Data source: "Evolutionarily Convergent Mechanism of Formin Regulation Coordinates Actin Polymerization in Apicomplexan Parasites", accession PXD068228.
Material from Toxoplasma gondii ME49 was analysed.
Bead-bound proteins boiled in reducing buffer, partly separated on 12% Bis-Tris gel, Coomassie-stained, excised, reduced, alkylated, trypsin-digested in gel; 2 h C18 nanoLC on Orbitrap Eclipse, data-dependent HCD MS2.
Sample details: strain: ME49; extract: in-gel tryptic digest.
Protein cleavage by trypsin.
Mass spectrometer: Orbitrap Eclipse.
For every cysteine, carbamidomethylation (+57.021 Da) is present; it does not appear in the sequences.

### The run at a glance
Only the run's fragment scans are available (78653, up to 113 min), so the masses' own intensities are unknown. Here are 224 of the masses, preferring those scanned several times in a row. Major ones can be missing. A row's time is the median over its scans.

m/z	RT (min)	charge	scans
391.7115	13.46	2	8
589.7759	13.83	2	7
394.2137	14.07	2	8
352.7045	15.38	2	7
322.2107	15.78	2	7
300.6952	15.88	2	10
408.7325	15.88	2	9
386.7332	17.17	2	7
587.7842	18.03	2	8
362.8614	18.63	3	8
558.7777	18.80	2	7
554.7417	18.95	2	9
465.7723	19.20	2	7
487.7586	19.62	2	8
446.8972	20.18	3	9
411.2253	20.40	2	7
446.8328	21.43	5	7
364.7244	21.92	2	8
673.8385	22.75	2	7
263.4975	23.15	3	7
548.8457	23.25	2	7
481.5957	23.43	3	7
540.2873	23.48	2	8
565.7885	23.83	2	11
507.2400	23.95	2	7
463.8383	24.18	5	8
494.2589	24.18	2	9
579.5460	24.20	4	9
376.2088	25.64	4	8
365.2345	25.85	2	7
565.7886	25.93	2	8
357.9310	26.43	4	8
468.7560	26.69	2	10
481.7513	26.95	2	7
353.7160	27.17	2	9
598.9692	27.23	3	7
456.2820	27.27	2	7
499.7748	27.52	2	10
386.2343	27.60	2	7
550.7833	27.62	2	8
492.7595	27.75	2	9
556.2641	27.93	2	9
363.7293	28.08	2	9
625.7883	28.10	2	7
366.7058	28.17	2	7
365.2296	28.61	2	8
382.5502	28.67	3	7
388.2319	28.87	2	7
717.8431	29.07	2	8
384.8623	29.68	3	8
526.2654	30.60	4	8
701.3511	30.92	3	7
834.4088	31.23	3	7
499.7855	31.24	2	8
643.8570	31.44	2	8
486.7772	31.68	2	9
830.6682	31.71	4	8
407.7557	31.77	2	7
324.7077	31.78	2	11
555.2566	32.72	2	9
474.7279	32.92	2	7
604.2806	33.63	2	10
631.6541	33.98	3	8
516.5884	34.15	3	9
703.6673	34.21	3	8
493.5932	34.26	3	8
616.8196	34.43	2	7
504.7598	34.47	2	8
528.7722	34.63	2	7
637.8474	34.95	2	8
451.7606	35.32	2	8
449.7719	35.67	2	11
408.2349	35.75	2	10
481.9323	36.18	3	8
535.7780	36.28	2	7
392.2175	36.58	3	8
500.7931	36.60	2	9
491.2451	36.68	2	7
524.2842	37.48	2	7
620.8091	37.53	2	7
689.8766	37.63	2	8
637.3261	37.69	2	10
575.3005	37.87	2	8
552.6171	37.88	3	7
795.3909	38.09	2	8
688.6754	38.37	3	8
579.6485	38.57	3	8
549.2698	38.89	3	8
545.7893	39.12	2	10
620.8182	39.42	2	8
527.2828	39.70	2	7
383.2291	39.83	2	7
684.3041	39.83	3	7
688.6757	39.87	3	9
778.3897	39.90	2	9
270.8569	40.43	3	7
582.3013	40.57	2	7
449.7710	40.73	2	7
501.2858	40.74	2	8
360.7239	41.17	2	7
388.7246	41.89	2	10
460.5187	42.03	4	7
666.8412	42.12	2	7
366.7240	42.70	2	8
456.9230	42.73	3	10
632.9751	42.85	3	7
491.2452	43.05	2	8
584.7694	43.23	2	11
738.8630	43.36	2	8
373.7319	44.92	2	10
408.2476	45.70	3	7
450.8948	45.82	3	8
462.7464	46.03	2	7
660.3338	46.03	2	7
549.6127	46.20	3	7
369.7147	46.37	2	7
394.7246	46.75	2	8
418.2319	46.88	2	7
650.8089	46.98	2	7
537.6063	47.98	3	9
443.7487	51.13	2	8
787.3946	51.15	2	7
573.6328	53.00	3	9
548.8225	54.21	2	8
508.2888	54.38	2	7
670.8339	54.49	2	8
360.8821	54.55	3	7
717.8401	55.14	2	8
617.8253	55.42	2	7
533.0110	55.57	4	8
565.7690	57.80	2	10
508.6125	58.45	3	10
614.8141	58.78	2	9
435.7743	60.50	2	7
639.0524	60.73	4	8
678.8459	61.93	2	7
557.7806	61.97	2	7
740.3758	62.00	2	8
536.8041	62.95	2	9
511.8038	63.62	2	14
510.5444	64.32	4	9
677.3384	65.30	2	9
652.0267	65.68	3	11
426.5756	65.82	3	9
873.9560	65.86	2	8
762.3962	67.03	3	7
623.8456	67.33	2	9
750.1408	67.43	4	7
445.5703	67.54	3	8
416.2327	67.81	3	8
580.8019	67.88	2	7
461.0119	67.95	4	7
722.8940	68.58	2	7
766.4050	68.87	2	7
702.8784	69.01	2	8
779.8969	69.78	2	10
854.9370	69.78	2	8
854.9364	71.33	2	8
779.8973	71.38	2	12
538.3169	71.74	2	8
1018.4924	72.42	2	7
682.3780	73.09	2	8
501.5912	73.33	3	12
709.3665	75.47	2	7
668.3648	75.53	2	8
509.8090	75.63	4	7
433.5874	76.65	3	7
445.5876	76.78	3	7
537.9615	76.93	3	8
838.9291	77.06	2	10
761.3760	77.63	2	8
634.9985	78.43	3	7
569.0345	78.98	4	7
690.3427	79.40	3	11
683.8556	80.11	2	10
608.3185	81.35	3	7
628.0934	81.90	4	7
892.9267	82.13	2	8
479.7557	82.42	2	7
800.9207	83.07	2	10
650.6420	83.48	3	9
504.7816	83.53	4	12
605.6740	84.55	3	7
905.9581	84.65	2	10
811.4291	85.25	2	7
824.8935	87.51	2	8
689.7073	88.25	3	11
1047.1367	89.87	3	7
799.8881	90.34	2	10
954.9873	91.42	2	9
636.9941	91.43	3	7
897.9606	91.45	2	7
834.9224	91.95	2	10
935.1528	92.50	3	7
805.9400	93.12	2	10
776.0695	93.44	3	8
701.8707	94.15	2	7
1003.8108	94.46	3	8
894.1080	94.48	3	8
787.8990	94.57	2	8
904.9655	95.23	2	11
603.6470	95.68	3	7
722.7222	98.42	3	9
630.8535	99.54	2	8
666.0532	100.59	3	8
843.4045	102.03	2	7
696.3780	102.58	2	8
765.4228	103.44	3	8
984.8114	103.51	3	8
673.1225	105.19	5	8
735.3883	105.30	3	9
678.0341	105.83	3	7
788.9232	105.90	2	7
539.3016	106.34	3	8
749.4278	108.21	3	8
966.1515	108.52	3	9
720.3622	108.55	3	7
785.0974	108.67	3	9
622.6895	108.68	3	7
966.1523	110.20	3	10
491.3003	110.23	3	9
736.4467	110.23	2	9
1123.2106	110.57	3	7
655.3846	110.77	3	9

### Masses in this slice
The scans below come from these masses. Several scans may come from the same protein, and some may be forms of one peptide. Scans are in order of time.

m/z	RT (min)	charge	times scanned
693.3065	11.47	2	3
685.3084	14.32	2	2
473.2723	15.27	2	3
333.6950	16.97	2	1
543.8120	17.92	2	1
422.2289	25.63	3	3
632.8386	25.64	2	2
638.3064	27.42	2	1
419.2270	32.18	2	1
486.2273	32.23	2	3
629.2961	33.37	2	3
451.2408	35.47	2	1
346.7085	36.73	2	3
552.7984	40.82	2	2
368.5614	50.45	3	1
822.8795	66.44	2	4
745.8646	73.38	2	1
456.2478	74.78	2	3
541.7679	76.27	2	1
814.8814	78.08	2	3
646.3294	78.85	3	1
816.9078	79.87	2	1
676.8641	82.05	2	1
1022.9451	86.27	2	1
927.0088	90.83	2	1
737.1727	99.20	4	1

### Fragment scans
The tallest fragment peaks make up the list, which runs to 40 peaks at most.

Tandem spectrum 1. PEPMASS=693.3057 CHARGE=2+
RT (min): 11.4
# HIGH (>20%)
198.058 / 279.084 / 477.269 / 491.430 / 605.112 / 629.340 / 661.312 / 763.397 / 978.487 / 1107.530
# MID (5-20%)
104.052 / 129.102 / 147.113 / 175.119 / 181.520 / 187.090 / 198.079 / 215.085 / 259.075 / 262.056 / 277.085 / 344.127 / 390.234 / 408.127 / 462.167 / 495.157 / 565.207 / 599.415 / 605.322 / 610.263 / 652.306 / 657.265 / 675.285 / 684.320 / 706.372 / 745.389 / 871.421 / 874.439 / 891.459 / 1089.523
Assignments:
  147.11 y1 +K
  390.23 y4 +GSV
  477.27 y5 +S
  605.32 y6 +Q
  706.37 y7 +T
  763.40 y8 +G
  891.46 y9 +Q
  978.49 y10 +S
  1107.53 y11 +E
  279.08 b2 +MM[Oxidation]
  408.13 b3 +E
  495.16 b4 +S
  129.10 y1-H2O
  745.39 y8-H2O
  874.44 y9-NH3
  1089.52 y11-H2O
  215.09 b2-CH4SO
  344.13 b3-CH4SO
  661.31 prec-CH4SO++
  259.08 int(M[Oxidation]E-H2O)
  277.09 int(M[Oxidation]E)
  104.05 imm M
Matches:
1. MM[Oxidation]ESQGTQSGSVK - 75%
2. M[Oxidation]MESQGTQSGSVK - 25%

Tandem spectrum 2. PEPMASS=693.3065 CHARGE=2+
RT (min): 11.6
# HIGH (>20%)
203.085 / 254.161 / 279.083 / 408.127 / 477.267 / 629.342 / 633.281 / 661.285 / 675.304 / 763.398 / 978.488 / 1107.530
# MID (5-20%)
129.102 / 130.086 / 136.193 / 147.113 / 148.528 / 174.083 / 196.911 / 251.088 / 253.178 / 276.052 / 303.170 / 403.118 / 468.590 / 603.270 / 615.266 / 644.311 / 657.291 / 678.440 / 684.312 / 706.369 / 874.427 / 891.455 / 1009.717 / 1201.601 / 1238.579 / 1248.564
Assignments:
  147.11 y1 +K
  477.27 y5
  303.17 y6++ +Q
  706.37 y7 +T
  763.40 y8 +G
  891.46 y9 +Q
  978.49 y10 +S
  1107.53 y11 +E
  1238.58 y12 +M
  279.08 b2 +M[Oxidation]M
  408.13 b3 +E
  129.10 y1-H2O
  130.09 y1-NH3
  874.43 y9-NH3
  251.09 a2
Matches:
1. M[Oxidation]MESQGTQSGSVK - 80%
2. MM[Oxidation]ESQGTQSGSVK - 20%

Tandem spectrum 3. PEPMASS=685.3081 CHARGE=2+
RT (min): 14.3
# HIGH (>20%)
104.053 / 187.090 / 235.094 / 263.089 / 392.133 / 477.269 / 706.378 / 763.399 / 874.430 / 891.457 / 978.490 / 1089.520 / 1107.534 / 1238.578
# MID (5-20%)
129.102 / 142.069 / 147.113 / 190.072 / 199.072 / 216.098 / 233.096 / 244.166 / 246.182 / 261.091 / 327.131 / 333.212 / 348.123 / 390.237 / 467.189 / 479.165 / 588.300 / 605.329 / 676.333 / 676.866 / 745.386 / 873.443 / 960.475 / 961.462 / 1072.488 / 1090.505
Assignments:
  147.11 y1 +K
  246.18 y2 +V
  333.21 y3 +S
  390.24 y4 +G
  477.27 y5 +S
  605.33 y6 +Q
  706.38 y7 +T
  763.40 y8 +G
  891.46 y9 +Q
  978.49 y10 +S
  1107.53 y11 +E
  1238.58 y12 +M
  263.09 b2 +MM
  392.13 b3 +E
  479.17 b4 +S
  129.10 y1-H2O
  588.30 y6-NH3
  745.39 y8-H2O
  873.44 y9-H2O
  874.43 y9-NH3
  960.48 y10-H2O
  961.46 y10-NH3
  1089.52 y11-H2O
  1090.51 y11-NH3
  235.09 a2
  216.10 int(SQ)
  233.10 int(ME-CO)
  261.09 int(ME)
  348.12 int(MES)
  104.05 imm M
Matches:
1. MMESQGTQSGSVK - 99%

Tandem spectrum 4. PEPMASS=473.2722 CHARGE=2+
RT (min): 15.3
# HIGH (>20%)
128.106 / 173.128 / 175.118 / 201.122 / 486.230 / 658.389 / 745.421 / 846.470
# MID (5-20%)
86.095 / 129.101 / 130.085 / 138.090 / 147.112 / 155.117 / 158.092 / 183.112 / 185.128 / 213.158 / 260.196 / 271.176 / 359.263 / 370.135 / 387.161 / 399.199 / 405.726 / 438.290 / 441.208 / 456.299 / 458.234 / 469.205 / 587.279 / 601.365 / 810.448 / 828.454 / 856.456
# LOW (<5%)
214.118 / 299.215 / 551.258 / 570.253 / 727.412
Assignments:
  147.11 y1 +K
  260.20 y2 +I
  359.26 y3 +V
  601.37 y5 +QN
  658.39 y6 +G
  745.42 y7 +S
  846.47 y8 +T
  201.12 b2 +VT
  587.28 b6
  129.10 y1-H2O
  130.09 y1-NH3
  727.41 y7-H2O
  828.45 y8-H2O
  183.11 b2-H2O
  570.25 b6-NH3
  173.13 a2
  213.16 int(VI)
  214.12 int(NV)
  387.16 int(SGQN)
  399.20 int(GQNV)
  86.10 imm L/I
Matches:
1. VTSGQNVIK - 99%

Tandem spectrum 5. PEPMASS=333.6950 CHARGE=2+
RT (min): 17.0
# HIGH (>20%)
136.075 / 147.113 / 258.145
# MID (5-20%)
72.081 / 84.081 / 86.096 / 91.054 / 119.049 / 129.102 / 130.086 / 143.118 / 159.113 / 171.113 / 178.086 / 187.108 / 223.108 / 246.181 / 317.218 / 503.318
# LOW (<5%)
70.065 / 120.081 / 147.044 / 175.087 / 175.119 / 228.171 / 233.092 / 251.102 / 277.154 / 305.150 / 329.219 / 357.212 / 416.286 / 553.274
Assignments: -
Matches: no peptide assigned

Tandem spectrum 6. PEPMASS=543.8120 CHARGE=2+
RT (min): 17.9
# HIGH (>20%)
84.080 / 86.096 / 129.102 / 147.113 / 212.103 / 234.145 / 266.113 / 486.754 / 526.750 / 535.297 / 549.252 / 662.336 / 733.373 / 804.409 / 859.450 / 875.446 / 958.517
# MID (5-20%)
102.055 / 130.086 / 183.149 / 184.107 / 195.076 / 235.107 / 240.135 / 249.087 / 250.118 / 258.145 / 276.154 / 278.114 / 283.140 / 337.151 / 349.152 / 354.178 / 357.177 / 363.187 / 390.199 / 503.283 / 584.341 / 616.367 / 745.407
Assignments:
  147.11 y1 +K
  276.15 y2 +E
  390.20 y3 +N
  503.28 y4 +L
  616.37 y5 +L
  745.41 y6 +E
  859.45 y7 +N
  958.52 y8 +V
  584.34 b5
  129.10 y1-H2O
  130.09 y1-NH3
  258.15 y2-H2O
  535.30 prec-NH3++
  357.18 int(NEL)
  84.08 imm K-NH3
  86.10 imm L/I
  102.06 imm E
Matches:
1. KVNELLNEK - 99%
Likely co-fragmented peptide: NPAAAIGEESK (2+), giving b2 212.10, y2 234.15, b3 283.14, b4 354.18, y3 363.19, y5 549.25, y6 662.34, y7 733.37, y8 804.41, y9 875.45

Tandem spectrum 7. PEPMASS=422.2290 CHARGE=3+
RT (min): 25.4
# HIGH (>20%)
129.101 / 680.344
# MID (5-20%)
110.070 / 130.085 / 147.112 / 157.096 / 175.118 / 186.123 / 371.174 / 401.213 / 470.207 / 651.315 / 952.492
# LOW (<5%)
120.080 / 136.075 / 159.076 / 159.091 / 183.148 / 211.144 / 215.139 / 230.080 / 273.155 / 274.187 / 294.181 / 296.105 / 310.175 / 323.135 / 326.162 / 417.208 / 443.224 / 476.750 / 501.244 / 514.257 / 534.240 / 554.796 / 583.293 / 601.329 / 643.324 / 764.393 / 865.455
Assignments:
  147.11 y1 +K
  310.18 y2 +Y
  470.21 y3 +C
  583.29 y4 +L
  680.34 y5 +P
  865.46 y7 +GK
  952.49 y8 +S
  476.75 y8++
  554.80 y10++ +GV
  157.10 b2 +GV
  130.09 y1-NH3
  129.10 a2
  186.12 a3
  183.15 int(PL-CO)
  211.14 int(PL)
  273.16 int(SGK)
  371.17 int(PLC)
  534.24 int(PLCY)
  136.08 imm Y
Matches:
1. GVGVSGKPLCYK - 99%

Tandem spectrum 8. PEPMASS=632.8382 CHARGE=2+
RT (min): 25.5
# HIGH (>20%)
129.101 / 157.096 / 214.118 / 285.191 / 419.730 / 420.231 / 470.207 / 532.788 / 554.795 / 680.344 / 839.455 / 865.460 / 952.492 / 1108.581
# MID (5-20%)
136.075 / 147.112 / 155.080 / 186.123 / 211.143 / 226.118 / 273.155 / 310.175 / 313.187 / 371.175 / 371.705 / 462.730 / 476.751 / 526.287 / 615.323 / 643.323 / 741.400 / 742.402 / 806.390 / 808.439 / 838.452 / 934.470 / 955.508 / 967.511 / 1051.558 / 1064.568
The same neutral mass as scan 7, at another charge and at about the same time. The peaks in common include scan 7's y1, y2, y3, y5, y7, y8, y8++ and y10++.
Assignments:
  147.11 y1 +K
  310.18 y2 +Y
  470.21 y3 +C
  680.34 y5 +PL
  808.44 y6 +K
  865.46 y7 +G
  952.49 y8 +S
  476.75 y8++
  1051.56 y9 +V
  526.29 y9++
  1108.58 y10 +G
  554.80 y10++
  157.10 b2 +GV
  214.12 b3 +G
  313.19 b4 +V
  955.51 b10
  129.10 a2
  186.12 a3
  285.19 a4
  211.14 int(PL)
  273.16 int(SGK)
  371.18 int(PLC)
  136.08 imm Y
Matches:
1. GVGVSGKPLCYK - 99%

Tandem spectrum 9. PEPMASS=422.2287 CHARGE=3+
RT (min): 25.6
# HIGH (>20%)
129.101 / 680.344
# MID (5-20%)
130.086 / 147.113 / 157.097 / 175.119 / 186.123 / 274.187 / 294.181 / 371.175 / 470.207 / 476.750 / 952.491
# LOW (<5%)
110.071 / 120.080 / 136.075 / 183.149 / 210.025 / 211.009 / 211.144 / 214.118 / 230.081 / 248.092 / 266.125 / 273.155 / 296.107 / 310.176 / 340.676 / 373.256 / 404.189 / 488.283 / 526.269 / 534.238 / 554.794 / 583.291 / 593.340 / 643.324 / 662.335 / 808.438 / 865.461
Same precursor as scan 7 and at about the same time. The peaks in common include scan 7's y2, y3, y4, y5, y7, y8, y8++ and y10++.
Assignments:
  147.11 y1 +K
  310.18 y2 +Y
  470.21 y3 +C
  583.29 y4 +L
  680.34 y5 +P
  340.68 y5++
  808.44 y6 +K
  865.46 y7 +G
  952.49 y8 +S
  476.75 y8++
  554.79 y10++ +GV
  157.10 b2 +GV
  214.12 b3 +G
  130.09 y1-NH3
  129.10 a2
  186.12 a3
  183.15 int(PL-CO)
  211.14 int(PL)
  273.16 int(SGK)
  371.18 int(PLC)
  534.24 int(PLCY)
  136.08 imm Y
Matches:
1. GVGVSGKPLCYK - 99%

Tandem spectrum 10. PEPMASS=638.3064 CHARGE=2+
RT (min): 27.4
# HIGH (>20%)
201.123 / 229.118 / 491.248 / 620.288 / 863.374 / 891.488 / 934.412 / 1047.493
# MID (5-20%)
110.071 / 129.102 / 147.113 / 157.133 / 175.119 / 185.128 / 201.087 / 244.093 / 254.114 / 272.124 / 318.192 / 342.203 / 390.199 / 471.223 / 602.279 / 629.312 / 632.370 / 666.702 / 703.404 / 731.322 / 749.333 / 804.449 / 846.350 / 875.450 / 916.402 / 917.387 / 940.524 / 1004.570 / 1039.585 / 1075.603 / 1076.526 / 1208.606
Assignments:
  147.11 y1 +K
  390.20 y3 +NE
  491.25 y4 +T
  620.29 y5 +E
  749.33 y6 +E
  863.37 y7 +N
  934.41 y8 +A
  1047.49 y9 +I
  229.12 b2 +DI
  342.20 b3 +I
  129.10 y1-H2O
  602.28 y5-H2O
  731.32 y6-H2O
  846.35 y7-NH3
  916.40 y8-H2O
  917.39 y8-NH3
  201.12 a2
  157.13 int(IA-CO)
  185.13 int(IA)
  244.09 int(NE)
Matches:
1. DIIANEETNEK - 99%

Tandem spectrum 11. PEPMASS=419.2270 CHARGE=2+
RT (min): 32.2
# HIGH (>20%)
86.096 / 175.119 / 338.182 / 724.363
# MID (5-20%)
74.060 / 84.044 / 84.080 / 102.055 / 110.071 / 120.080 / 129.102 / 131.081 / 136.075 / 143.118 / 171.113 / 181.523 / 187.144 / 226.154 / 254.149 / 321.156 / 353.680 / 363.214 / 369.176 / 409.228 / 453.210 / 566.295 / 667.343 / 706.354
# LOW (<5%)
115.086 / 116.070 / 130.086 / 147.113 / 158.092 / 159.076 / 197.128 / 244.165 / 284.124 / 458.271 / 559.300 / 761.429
Assignments:
  175.12 y1 +R
  338.18 y2 +Y
  453.21 y3 +D
  566.30 y4 +L
  667.34 y5 +T
  724.36 y6 +G
  171.11 b2 +LG
  158.09 y1-NH3
  321.16 y2-NH3
  706.35 y6-H2O
  353.68 y6-H2O++
  254.15 b3-H2O
  143.12 a2
  244.17 a3
  131.08 int(GT-CO)
  159.08 int(GT)
  74.06 imm T
  86.10 imm L/I
  136.08 imm Y
Matches:
1. LGTLDYR - 99%

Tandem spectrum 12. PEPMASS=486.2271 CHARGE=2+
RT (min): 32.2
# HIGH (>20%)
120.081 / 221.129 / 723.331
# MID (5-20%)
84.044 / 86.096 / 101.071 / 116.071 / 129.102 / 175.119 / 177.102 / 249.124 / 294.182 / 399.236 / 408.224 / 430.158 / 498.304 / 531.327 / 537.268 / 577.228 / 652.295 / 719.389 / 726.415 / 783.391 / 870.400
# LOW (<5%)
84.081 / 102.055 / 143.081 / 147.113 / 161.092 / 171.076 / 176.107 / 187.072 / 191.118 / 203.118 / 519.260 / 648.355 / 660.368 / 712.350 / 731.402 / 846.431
Assignments:
  147.11 y1 +K
  294.18 y2 +F
  408.22 y3 +N
  537.27 y4 +E
  652.30 y5 +D
  723.33 y6 +A
  870.40 y7 +F
  249.12 b2 +TF
  129.10 y1-H2O
  519.26 y4-H2O
  221.13 a2
  187.07 int(AD)
  430.16 int(ADEN)
  84.04 imm E-H2O
  84.08 imm K-NH3
  102.06 imm E
  120.08 imm F
Matches:
1. TFADENFK - 99%

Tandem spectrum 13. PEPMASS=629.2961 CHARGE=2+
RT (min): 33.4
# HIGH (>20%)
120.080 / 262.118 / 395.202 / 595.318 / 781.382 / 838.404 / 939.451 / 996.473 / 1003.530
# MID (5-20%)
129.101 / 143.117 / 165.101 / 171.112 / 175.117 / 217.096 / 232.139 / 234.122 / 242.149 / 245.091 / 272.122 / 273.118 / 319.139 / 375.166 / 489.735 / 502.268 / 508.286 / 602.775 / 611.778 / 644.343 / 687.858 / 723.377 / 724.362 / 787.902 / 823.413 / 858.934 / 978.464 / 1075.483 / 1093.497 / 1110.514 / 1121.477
Assignments:
  175.12 y1 +R
  232.14 y2 +G
  395.20 y3 +Y
  508.29 y4 +I
  595.32 y5 +S
  724.36 y6 +E
  781.38 y7 +G
  838.40 y8 +G
  939.45 y9 +T
  996.47 y10 +G
  1110.51 y11 +N
  262.12 b2 +FN
  319.14 b3 +G
  978.46 y10-H2O
  489.74 y10-H2O++
  1093.50 y11-NH3
  245.09 b2-NH3
  234.12 a2
  273.12 int(NGT)
  120.08 imm F
Matches:
1. FNGTGGESIYGR - 99%

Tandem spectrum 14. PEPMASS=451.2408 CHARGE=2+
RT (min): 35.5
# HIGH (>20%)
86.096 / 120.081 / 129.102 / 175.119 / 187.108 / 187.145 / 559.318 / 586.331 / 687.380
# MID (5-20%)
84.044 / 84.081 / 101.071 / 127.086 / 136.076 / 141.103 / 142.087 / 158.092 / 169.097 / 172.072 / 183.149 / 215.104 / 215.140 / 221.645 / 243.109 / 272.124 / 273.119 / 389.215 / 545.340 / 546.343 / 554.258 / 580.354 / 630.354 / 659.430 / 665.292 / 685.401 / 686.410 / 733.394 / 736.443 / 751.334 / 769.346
Assignments:
  175.12 y1 +R
  389.22 y3 +VD
  559.32 y5 +GL
  630.35 y6 +A
  687.38 y7 +G
  215.10 b2 +DV
  272.12 b3 +G
  158.09 y1-NH3
  273.12 y2-NH3
  187.11 a2
  86.10 imm L/I
Matches:
1. DVGAGLVDR - 99%

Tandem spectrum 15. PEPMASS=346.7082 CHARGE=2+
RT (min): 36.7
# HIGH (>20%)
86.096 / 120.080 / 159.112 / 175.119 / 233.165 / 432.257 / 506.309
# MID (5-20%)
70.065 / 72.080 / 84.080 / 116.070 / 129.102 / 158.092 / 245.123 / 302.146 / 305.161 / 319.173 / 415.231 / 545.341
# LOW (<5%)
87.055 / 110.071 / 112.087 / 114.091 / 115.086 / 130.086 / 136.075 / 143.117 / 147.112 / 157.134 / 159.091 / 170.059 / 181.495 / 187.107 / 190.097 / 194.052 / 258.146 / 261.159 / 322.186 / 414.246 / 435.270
Assignments: -
Matches: not identified

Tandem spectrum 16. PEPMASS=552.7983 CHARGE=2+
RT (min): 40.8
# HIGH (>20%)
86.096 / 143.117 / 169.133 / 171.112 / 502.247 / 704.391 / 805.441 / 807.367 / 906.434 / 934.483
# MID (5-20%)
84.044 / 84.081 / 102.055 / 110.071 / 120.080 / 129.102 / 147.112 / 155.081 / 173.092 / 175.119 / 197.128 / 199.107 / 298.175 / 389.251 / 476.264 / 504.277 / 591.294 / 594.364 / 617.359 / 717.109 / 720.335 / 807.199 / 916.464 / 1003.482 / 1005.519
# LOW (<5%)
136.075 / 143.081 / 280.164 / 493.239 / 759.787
Assignments:
  175.12 y1 +R
  389.25 y3 +LT
  504.28 y4 +D
  617.36 y5 +L
  704.39 y6 +S
  805.44 y7 +T
  934.48 y8 +E
  1005.52 y9 +A
  171.11 b2 +VA
  916.46 y8-H2O
  143.12 a2
  84.04 imm E-H2O
  86.10 imm L/I
  102.06 imm E
Matches:
1. VAETSLDLTR - 99%

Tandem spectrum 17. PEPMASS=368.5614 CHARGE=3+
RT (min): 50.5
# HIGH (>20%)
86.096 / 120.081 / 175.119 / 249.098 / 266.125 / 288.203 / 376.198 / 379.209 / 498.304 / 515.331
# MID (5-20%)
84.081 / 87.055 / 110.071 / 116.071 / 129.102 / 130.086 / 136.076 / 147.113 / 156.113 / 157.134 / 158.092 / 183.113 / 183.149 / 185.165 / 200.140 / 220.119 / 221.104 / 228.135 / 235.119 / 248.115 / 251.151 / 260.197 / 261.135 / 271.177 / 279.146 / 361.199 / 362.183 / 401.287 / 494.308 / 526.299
Assignments:
  175.12 y1 +R
  288.20 y2 +L
  401.29 y3 +I
  515.33 y4 +N
  266.13 b2 +QH
  379.21 b3 +I
  158.09 y1-NH3
  271.18 y2-NH3
  498.30 y4-NH3
  248.12 b2-H2O
  249.10 b2-NH3
  361.20 b3-H2O
  362.18 b3-NH3
  200.14 int(IN-CO)
  228.14 int(IN)
  251.15 int(HI)
  86.10 imm L/I
  87.06 imm N
  110.07 imm H
Matches:
1. QHIPINILR - 99%

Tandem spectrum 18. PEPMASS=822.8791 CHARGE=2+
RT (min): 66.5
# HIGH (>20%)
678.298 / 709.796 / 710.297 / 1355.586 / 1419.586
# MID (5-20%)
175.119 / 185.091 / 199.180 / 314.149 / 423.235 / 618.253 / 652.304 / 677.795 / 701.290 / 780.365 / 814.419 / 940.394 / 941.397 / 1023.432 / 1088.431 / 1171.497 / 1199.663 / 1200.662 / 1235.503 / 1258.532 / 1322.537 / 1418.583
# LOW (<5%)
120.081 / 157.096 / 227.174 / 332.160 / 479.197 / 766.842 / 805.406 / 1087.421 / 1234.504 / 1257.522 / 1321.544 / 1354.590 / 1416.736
Assignments:
  175.12 y1 +R
  423.24 y3 +FT
  652.30 y6 +GGD
  780.37 y7 +Q
  940.39 y8 +C
  1087.42 y9 +M[Oxidation]
  1234.50 y10 +F
  1321.54 y11 +S
  1418.58 y12 +P
  709.80 y12++
  227.17 b2 +II
  1023.43 y9-CH4SO
  1354.59 y12-CH4SO
  677.80 y12-CH4SO++
  701.29 y12-NH3++
  199.18 a2
  314.15 int(PSF-H2O)
  332.16 int(PSF)
  479.20 int(PSFM[Oxidation])
  120.08 imm F
  941.40 y8 iso1
  1235.50 y10 iso1
Matches:
1. IIPSFM[Oxidation]CQGGDFTR - 99%

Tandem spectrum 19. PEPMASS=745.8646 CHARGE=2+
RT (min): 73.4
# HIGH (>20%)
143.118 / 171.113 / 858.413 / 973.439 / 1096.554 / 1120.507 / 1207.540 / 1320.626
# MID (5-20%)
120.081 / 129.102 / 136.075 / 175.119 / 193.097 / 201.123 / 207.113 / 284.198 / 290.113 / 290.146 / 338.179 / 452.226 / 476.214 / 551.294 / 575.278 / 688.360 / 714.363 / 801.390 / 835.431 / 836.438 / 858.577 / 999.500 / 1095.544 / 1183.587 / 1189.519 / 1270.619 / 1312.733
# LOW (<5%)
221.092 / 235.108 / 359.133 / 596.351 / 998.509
Assignments:
  175.12 y1 +R
  338.18 y2 +Y
  452.23 y3 +N
  551.29 y4 +V
  714.36 y5 +Y
  801.39 y6 +S
  858.41 y7 +G
  973.44 y8 +D
  1120.51 y9 +F
  1207.54 y10 +S
  1320.63 y11 +I
  171.11 b2 +AV
  284.20 b3 +I
  1189.52 y10-H2O
  143.12 a2
  201.12 int(IS)
  207.11 int(SF-CO)
  235.11 int(SF)
  120.08 imm F
  136.08 imm Y
Matches:
1. AVISFDGSYVNYR - 99%
Likely co-fragmented peptide: GYSSPYFLVGEDR (2+), giving b2 221.09, y2 290.15, y4 476.21, y5 575.28, y6 688.36, y7 835.43, y9 1095.54

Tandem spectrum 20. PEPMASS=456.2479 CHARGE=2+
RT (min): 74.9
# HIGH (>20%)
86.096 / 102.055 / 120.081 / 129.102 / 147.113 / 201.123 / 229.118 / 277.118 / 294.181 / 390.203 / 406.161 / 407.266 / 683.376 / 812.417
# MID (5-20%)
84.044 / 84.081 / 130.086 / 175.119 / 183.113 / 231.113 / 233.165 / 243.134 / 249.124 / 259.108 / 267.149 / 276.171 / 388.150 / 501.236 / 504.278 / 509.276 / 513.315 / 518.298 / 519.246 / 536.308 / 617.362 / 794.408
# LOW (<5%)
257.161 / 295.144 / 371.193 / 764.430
Assignments:
  147.11 y1 +K
  294.18 y2 +F
  407.27 y3 +L
  536.31 y4 +E
  683.38 y5 +F
  812.42 y6 +E
  229.12 b2 +VE
  129.10 y1-H2O
  130.09 y1-NH3
  276.17 y2-H2O
  518.30 y4-H2O
  794.41 y6-H2O
  201.12 a2
  243.13 int(EL)
  249.12 int(EF-CO)
  259.11 int(EF-H2O)
  277.12 int(EF)
  388.15 int(EFE-H2O)
  390.20 int(FEL)
  406.16 int(EFE)
  519.25 int(EFEL)
  84.04 imm E-H2O
  84.08 imm K-NH3
  86.10 imm L/I
  102.06 imm E
  120.08 imm F
Matches:
1. VEFELFK - 99%

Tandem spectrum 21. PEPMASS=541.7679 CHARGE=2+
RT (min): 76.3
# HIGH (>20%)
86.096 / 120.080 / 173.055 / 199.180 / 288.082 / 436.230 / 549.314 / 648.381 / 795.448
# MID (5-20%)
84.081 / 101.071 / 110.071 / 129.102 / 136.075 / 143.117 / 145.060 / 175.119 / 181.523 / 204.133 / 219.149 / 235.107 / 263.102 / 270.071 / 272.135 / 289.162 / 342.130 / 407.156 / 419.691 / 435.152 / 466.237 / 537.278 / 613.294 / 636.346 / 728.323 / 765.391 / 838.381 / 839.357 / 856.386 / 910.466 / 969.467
Assignments:
  175.12 y1 +R
  289.16 y2 +N
  436.23 y3 +F
  549.31 y4 +L
  648.38 y5 +V
  795.45 y6 +F
  173.06 b2 +DG
  288.08 b3 +D
  435.15 b4 +F
  272.14 y2-NH3
  270.07 b3-H2O
  145.06 a2
  407.16 a4
  235.11 int(DF-CO)
  263.10 int(DF)
  86.10 imm L/I
  120.08 imm F
Matches:
1. DGDFVLFNR - 99%

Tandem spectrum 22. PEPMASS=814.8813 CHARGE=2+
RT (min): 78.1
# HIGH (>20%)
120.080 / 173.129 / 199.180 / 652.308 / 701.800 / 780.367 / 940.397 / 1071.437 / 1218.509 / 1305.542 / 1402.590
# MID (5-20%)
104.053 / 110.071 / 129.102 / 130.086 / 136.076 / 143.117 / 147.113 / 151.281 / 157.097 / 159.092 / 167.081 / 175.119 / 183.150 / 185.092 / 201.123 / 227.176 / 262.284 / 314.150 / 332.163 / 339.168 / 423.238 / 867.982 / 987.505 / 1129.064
Against scan 18, the neutral mass is about 16.00 Da lighter. Recurring here: that scan's b2, y1, y3, y6, y7 and y8. Shifted by that mass, divided by the ion's charge: scan 18's y9 to 1071.44, y10 to 1218.51, y11 to 1305.54, y12 to 1402.59, y12++ to 701.80.
Assignments:
  175.12 y1 +R
  423.24 y3 +FT
  652.31 y6 +GGD
  780.37 y7 +Q
  940.40 y8 +C
  1071.44 y9 +M
  1218.51 y10 +F
  1305.54 y11 +S
  1402.59 y12 +P
  701.80 y12++
  227.18 b2 +II
  199.18 a2
  157.10 int(PS-CO)
  167.08 int(PS-H2O)
  185.09 int(PS)
  314.15 int(PSF-H2O)
  332.16 int(PSF)
  104.05 imm M
  120.08 imm F
Matches:
1. IIPSFMCQGGDFTR - 99%

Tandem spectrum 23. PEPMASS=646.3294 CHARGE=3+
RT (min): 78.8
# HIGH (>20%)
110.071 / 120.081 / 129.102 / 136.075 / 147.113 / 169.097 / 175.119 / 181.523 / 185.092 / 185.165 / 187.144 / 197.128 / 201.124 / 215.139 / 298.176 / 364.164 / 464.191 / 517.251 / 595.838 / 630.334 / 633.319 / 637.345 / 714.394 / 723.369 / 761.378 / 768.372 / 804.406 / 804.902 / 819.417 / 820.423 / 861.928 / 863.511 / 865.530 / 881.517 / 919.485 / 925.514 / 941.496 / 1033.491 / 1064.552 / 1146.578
Assignments:
  147.11 y1 +K
  364.16 y3 +GC
  768.37 y7
  1033.49 y9 +HQ
  517.25 y9++
  1146.58 y10 +L
  630.33 y11++ +L
  723.37 y12++ +W
  804.90 y13++ +Y
  861.93 y14++ +N
  215.14 b2 +LT
  129.10 y1-H2O
  197.13 b2-H2O
  187.14 a2
  464.19 int(NYW)
  110.07 imm H
  120.08 imm F
  136.08 imm Y
Matches:
1. LTNYWLLHQGFTVGCK - 99%

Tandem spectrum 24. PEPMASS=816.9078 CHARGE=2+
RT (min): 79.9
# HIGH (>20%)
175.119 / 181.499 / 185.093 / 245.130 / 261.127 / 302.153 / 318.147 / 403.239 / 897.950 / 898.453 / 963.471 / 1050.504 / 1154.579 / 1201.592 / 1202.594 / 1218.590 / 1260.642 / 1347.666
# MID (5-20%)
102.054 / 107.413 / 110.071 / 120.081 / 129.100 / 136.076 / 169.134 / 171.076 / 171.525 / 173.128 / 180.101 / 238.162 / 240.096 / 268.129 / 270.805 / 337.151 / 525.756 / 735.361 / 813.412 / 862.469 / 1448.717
Assignments:
  175.12 y1 +R
  963.47 y8
  1050.50 y9 +S
  525.76 y9++
  1260.64 y11 +PL
  1347.67 y12 +S
  1448.72 y13 +T
  185.09 b2 +SP
  268.13 b3-H2O
  862.47 b9-H2O
  120.08 imm F
Matches:
1. SPTSPLSPLSCFSPR - 90%

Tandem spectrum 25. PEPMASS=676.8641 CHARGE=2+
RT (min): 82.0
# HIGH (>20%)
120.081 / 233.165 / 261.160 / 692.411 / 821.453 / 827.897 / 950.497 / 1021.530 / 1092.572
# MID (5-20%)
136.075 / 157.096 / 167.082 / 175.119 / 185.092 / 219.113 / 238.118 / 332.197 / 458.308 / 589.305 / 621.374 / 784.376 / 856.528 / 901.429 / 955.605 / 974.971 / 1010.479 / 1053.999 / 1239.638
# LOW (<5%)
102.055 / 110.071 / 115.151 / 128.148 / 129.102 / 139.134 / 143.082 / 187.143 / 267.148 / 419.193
Assignments:
  175.12 y1 +R
  458.31 y4 +AVL
  621.37 y5 +Y
  692.41 y6 +A
  821.45 y7 +E
  950.50 y8 +E
  1021.53 y9 +A
  1092.57 y10 +A
  1239.64 y11 +F
  261.16 b2 +IF
  332.20 b3 +A
  233.17 a2
  143.08 int(AA)
  219.11 int(FA)
  419.19 int(FAAE)
  102.06 imm E
  120.08 imm F
  136.08 imm Y
Matches:
1. IFAAEEAYAVLR - 99%

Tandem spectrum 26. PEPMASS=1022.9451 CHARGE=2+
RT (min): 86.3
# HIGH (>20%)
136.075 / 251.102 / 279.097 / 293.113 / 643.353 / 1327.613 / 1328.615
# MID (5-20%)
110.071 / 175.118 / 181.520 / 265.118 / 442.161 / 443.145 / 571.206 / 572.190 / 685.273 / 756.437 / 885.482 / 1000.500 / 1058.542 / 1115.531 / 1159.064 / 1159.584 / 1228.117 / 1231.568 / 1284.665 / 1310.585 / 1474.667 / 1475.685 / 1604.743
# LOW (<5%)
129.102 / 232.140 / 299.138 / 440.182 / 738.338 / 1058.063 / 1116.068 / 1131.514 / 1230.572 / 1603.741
Assignments:
  175.12 y1 +R
  232.14 y2 +G
  643.35 y6
  756.44 y7 +L
  885.48 y8 +E
  1000.50 y9 +D
  1115.53 y10 +D
  1230.57 y11 +D
  1327.61 y12 +P
  1474.67 y13 +F
  1603.74 y14 +E
  279.10 b2 +DY
  442.16 b3 +Y
  571.21 b4 +E
  1310.59 y12-NH3
  251.10 a2
  265.12 int(YE-CO)
  293.11 int(YE)
  299.14 int(PSN)
  440.18 int(YEF)
  136.08 imm Y
  1231.57 y11 iso1
  1328.62 y12 iso1
  1604.74 y14 iso1
Matches:
1. DYYEFPDDDELPSNLGR - 99%

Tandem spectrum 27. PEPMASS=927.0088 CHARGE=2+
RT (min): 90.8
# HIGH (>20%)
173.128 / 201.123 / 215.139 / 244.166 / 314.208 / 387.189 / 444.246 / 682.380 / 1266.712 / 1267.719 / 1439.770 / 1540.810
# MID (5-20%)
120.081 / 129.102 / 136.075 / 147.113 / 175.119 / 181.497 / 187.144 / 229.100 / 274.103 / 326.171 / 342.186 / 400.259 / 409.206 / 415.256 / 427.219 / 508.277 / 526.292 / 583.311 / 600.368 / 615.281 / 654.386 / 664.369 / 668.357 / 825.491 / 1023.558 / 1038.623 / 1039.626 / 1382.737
Assignments:
  147.11 y1 +K
  244.17 y2 +P
  400.26 y4 +GV
  600.37 y6 +TV
  1038.62 y10
  1266.71 y12 +PM
  201.12 b2 +TV
  314.21 b3 +I
  415.26 b4 +T
  129.10 y1-H2O
  173.13 a2
  274.10 int(TGD)
  326.17 int(PID)
  342.19 int(PML)
  387.19 int(ITGD)
  427.22 int(PIDT)
  526.29 int(PIDTV)
  583.31 int(PIDTVG)
Matches:
1. TVITGDPMLPIDTVGVPK - 99%

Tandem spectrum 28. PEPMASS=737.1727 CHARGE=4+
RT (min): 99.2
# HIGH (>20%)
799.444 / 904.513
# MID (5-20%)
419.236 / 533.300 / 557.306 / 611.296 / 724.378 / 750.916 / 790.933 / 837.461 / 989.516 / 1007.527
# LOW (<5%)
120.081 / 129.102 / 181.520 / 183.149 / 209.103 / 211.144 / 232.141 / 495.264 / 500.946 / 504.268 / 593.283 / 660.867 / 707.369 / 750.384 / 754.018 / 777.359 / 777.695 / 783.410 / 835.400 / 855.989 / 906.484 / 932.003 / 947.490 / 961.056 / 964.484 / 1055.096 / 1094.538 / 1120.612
Assignments:
  964.48 y9
  750.92 y14++
  500.95 y14+++
  799.44 y15++ +P
  533.30 y15+++
  855.99 y16++ +I
  904.51 y17++ +P
  961.06 y18++ +L
  1055.10 y20++ +ST
  209.10 b2 +AH
  611.30 b6
  724.38 b7 +I
  837.46 b8 +L
  419.24 b8++
  790.93 y15-NH3++
  593.28 b6-H2O
  906.48 b9-H2O
  1007.53 b10-H2O
  504.27 b10-H2O++
  1120.61 b11-H2O
  183.15 int(LP-CO)
  211.14 int(LP)
  120.08 imm F
Matches:
1. AHPASFILSTLPIPPLAVRPSVQYGSAR - 90%

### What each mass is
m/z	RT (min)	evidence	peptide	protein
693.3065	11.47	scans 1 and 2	M[Oxidation]MESQGTQSGSVK (site uncertain)	Peptidyl-prolyl cis-trans isomerase (A0A125YLU4)
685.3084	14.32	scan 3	MMESQGTQSGSVK	Peptidyl-prolyl cis-trans isomerase (A0A125YLU4)
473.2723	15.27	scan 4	VTSGQNVIK	Peptidyl-prolyl cis-trans isomerase (A0A125YLU4)
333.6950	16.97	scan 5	unknown	-
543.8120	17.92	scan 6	KVNELLNEK	POLR2A
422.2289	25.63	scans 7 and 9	GVGVSGKPLCYK	Peptidyl-prolyl cis-trans isomerase (A0A125YLU4)
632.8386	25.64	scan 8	GVGVSGKPLCYK	Peptidyl-prolyl cis-trans isomerase (A0A125YLU4)
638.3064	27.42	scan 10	DIIANEETNEK	POLR2A
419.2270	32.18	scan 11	LGTLDYR	POLR2A
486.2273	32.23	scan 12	TFADENFK	Peptidyl-prolyl cis-trans isomerase (A0A125YLU4)
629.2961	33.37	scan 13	FNGTGGESIYGR	Peptidyl-prolyl cis-trans isomerase (A0A125YLU4)
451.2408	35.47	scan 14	DVGAGLVDR	POLR2A
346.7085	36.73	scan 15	unknown	-
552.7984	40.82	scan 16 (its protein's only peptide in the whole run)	VAETSLDLTR	ICE family protease (Caspase) p20 domain-containing protein (S8F2G8) (rests on one peptide)
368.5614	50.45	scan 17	QHIPINILR	POLR2A
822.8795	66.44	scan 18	IIPSFM[Oxidation]CQGGDFTR	Peptidyl-prolyl cis-trans isomerase (A0A125YLU4)
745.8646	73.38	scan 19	AVISFDGSYVNYR	POLR2A
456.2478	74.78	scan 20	VEFELFK	Peptidyl-prolyl cis-trans isomerase (A0A125YLU4)
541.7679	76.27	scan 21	DGDFVLFNR	POLR2A
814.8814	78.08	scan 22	IIPSFMCQGGDFTR	Peptidyl-prolyl cis-trans isomerase (A0A125YLU4)
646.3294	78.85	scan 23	LTNYWLLHQGFTVGCK	POLR2A
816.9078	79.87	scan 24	SPTSPLSPLSCFSPR	POLR2A
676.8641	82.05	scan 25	IFAAEEAYAVLR	POLR2A
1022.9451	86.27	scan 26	DYYEFPDDDELPSNLGR	POLR2A
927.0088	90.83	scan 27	TVITGDPMLPIDTVGVPK	POLR2A
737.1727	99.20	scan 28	AHPASFILSTLPIPPLAVRPSVQYGSAR	POLR2A

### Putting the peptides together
- Scans 1, 2, 3, 4, 7, 8, 9, 12, 13, 18, 20 and 22: 7 peptides of Peptidyl-prolyl cis-trans isomerase (TGME49_230520, A0A125YLU4). These scans cover residues 85-91, 110-121, 128-161 and 204-225 of its 237 residues.
- Scans 6, 10, 11, 14, 17, 19, 21, 23, 24, 25, 26, 27 and 28: 13 peptides of DNA-directed RNA polymerase subunit (POLR2A, S8EXC5). These scans cover residues 61-67, 210-221, 238-265, 358-375, 445-453, 609-617, 678-704, 981-989, 1015-1023, 1202-1218, 1391-1403 and 1584-1598 of its 1892 residues.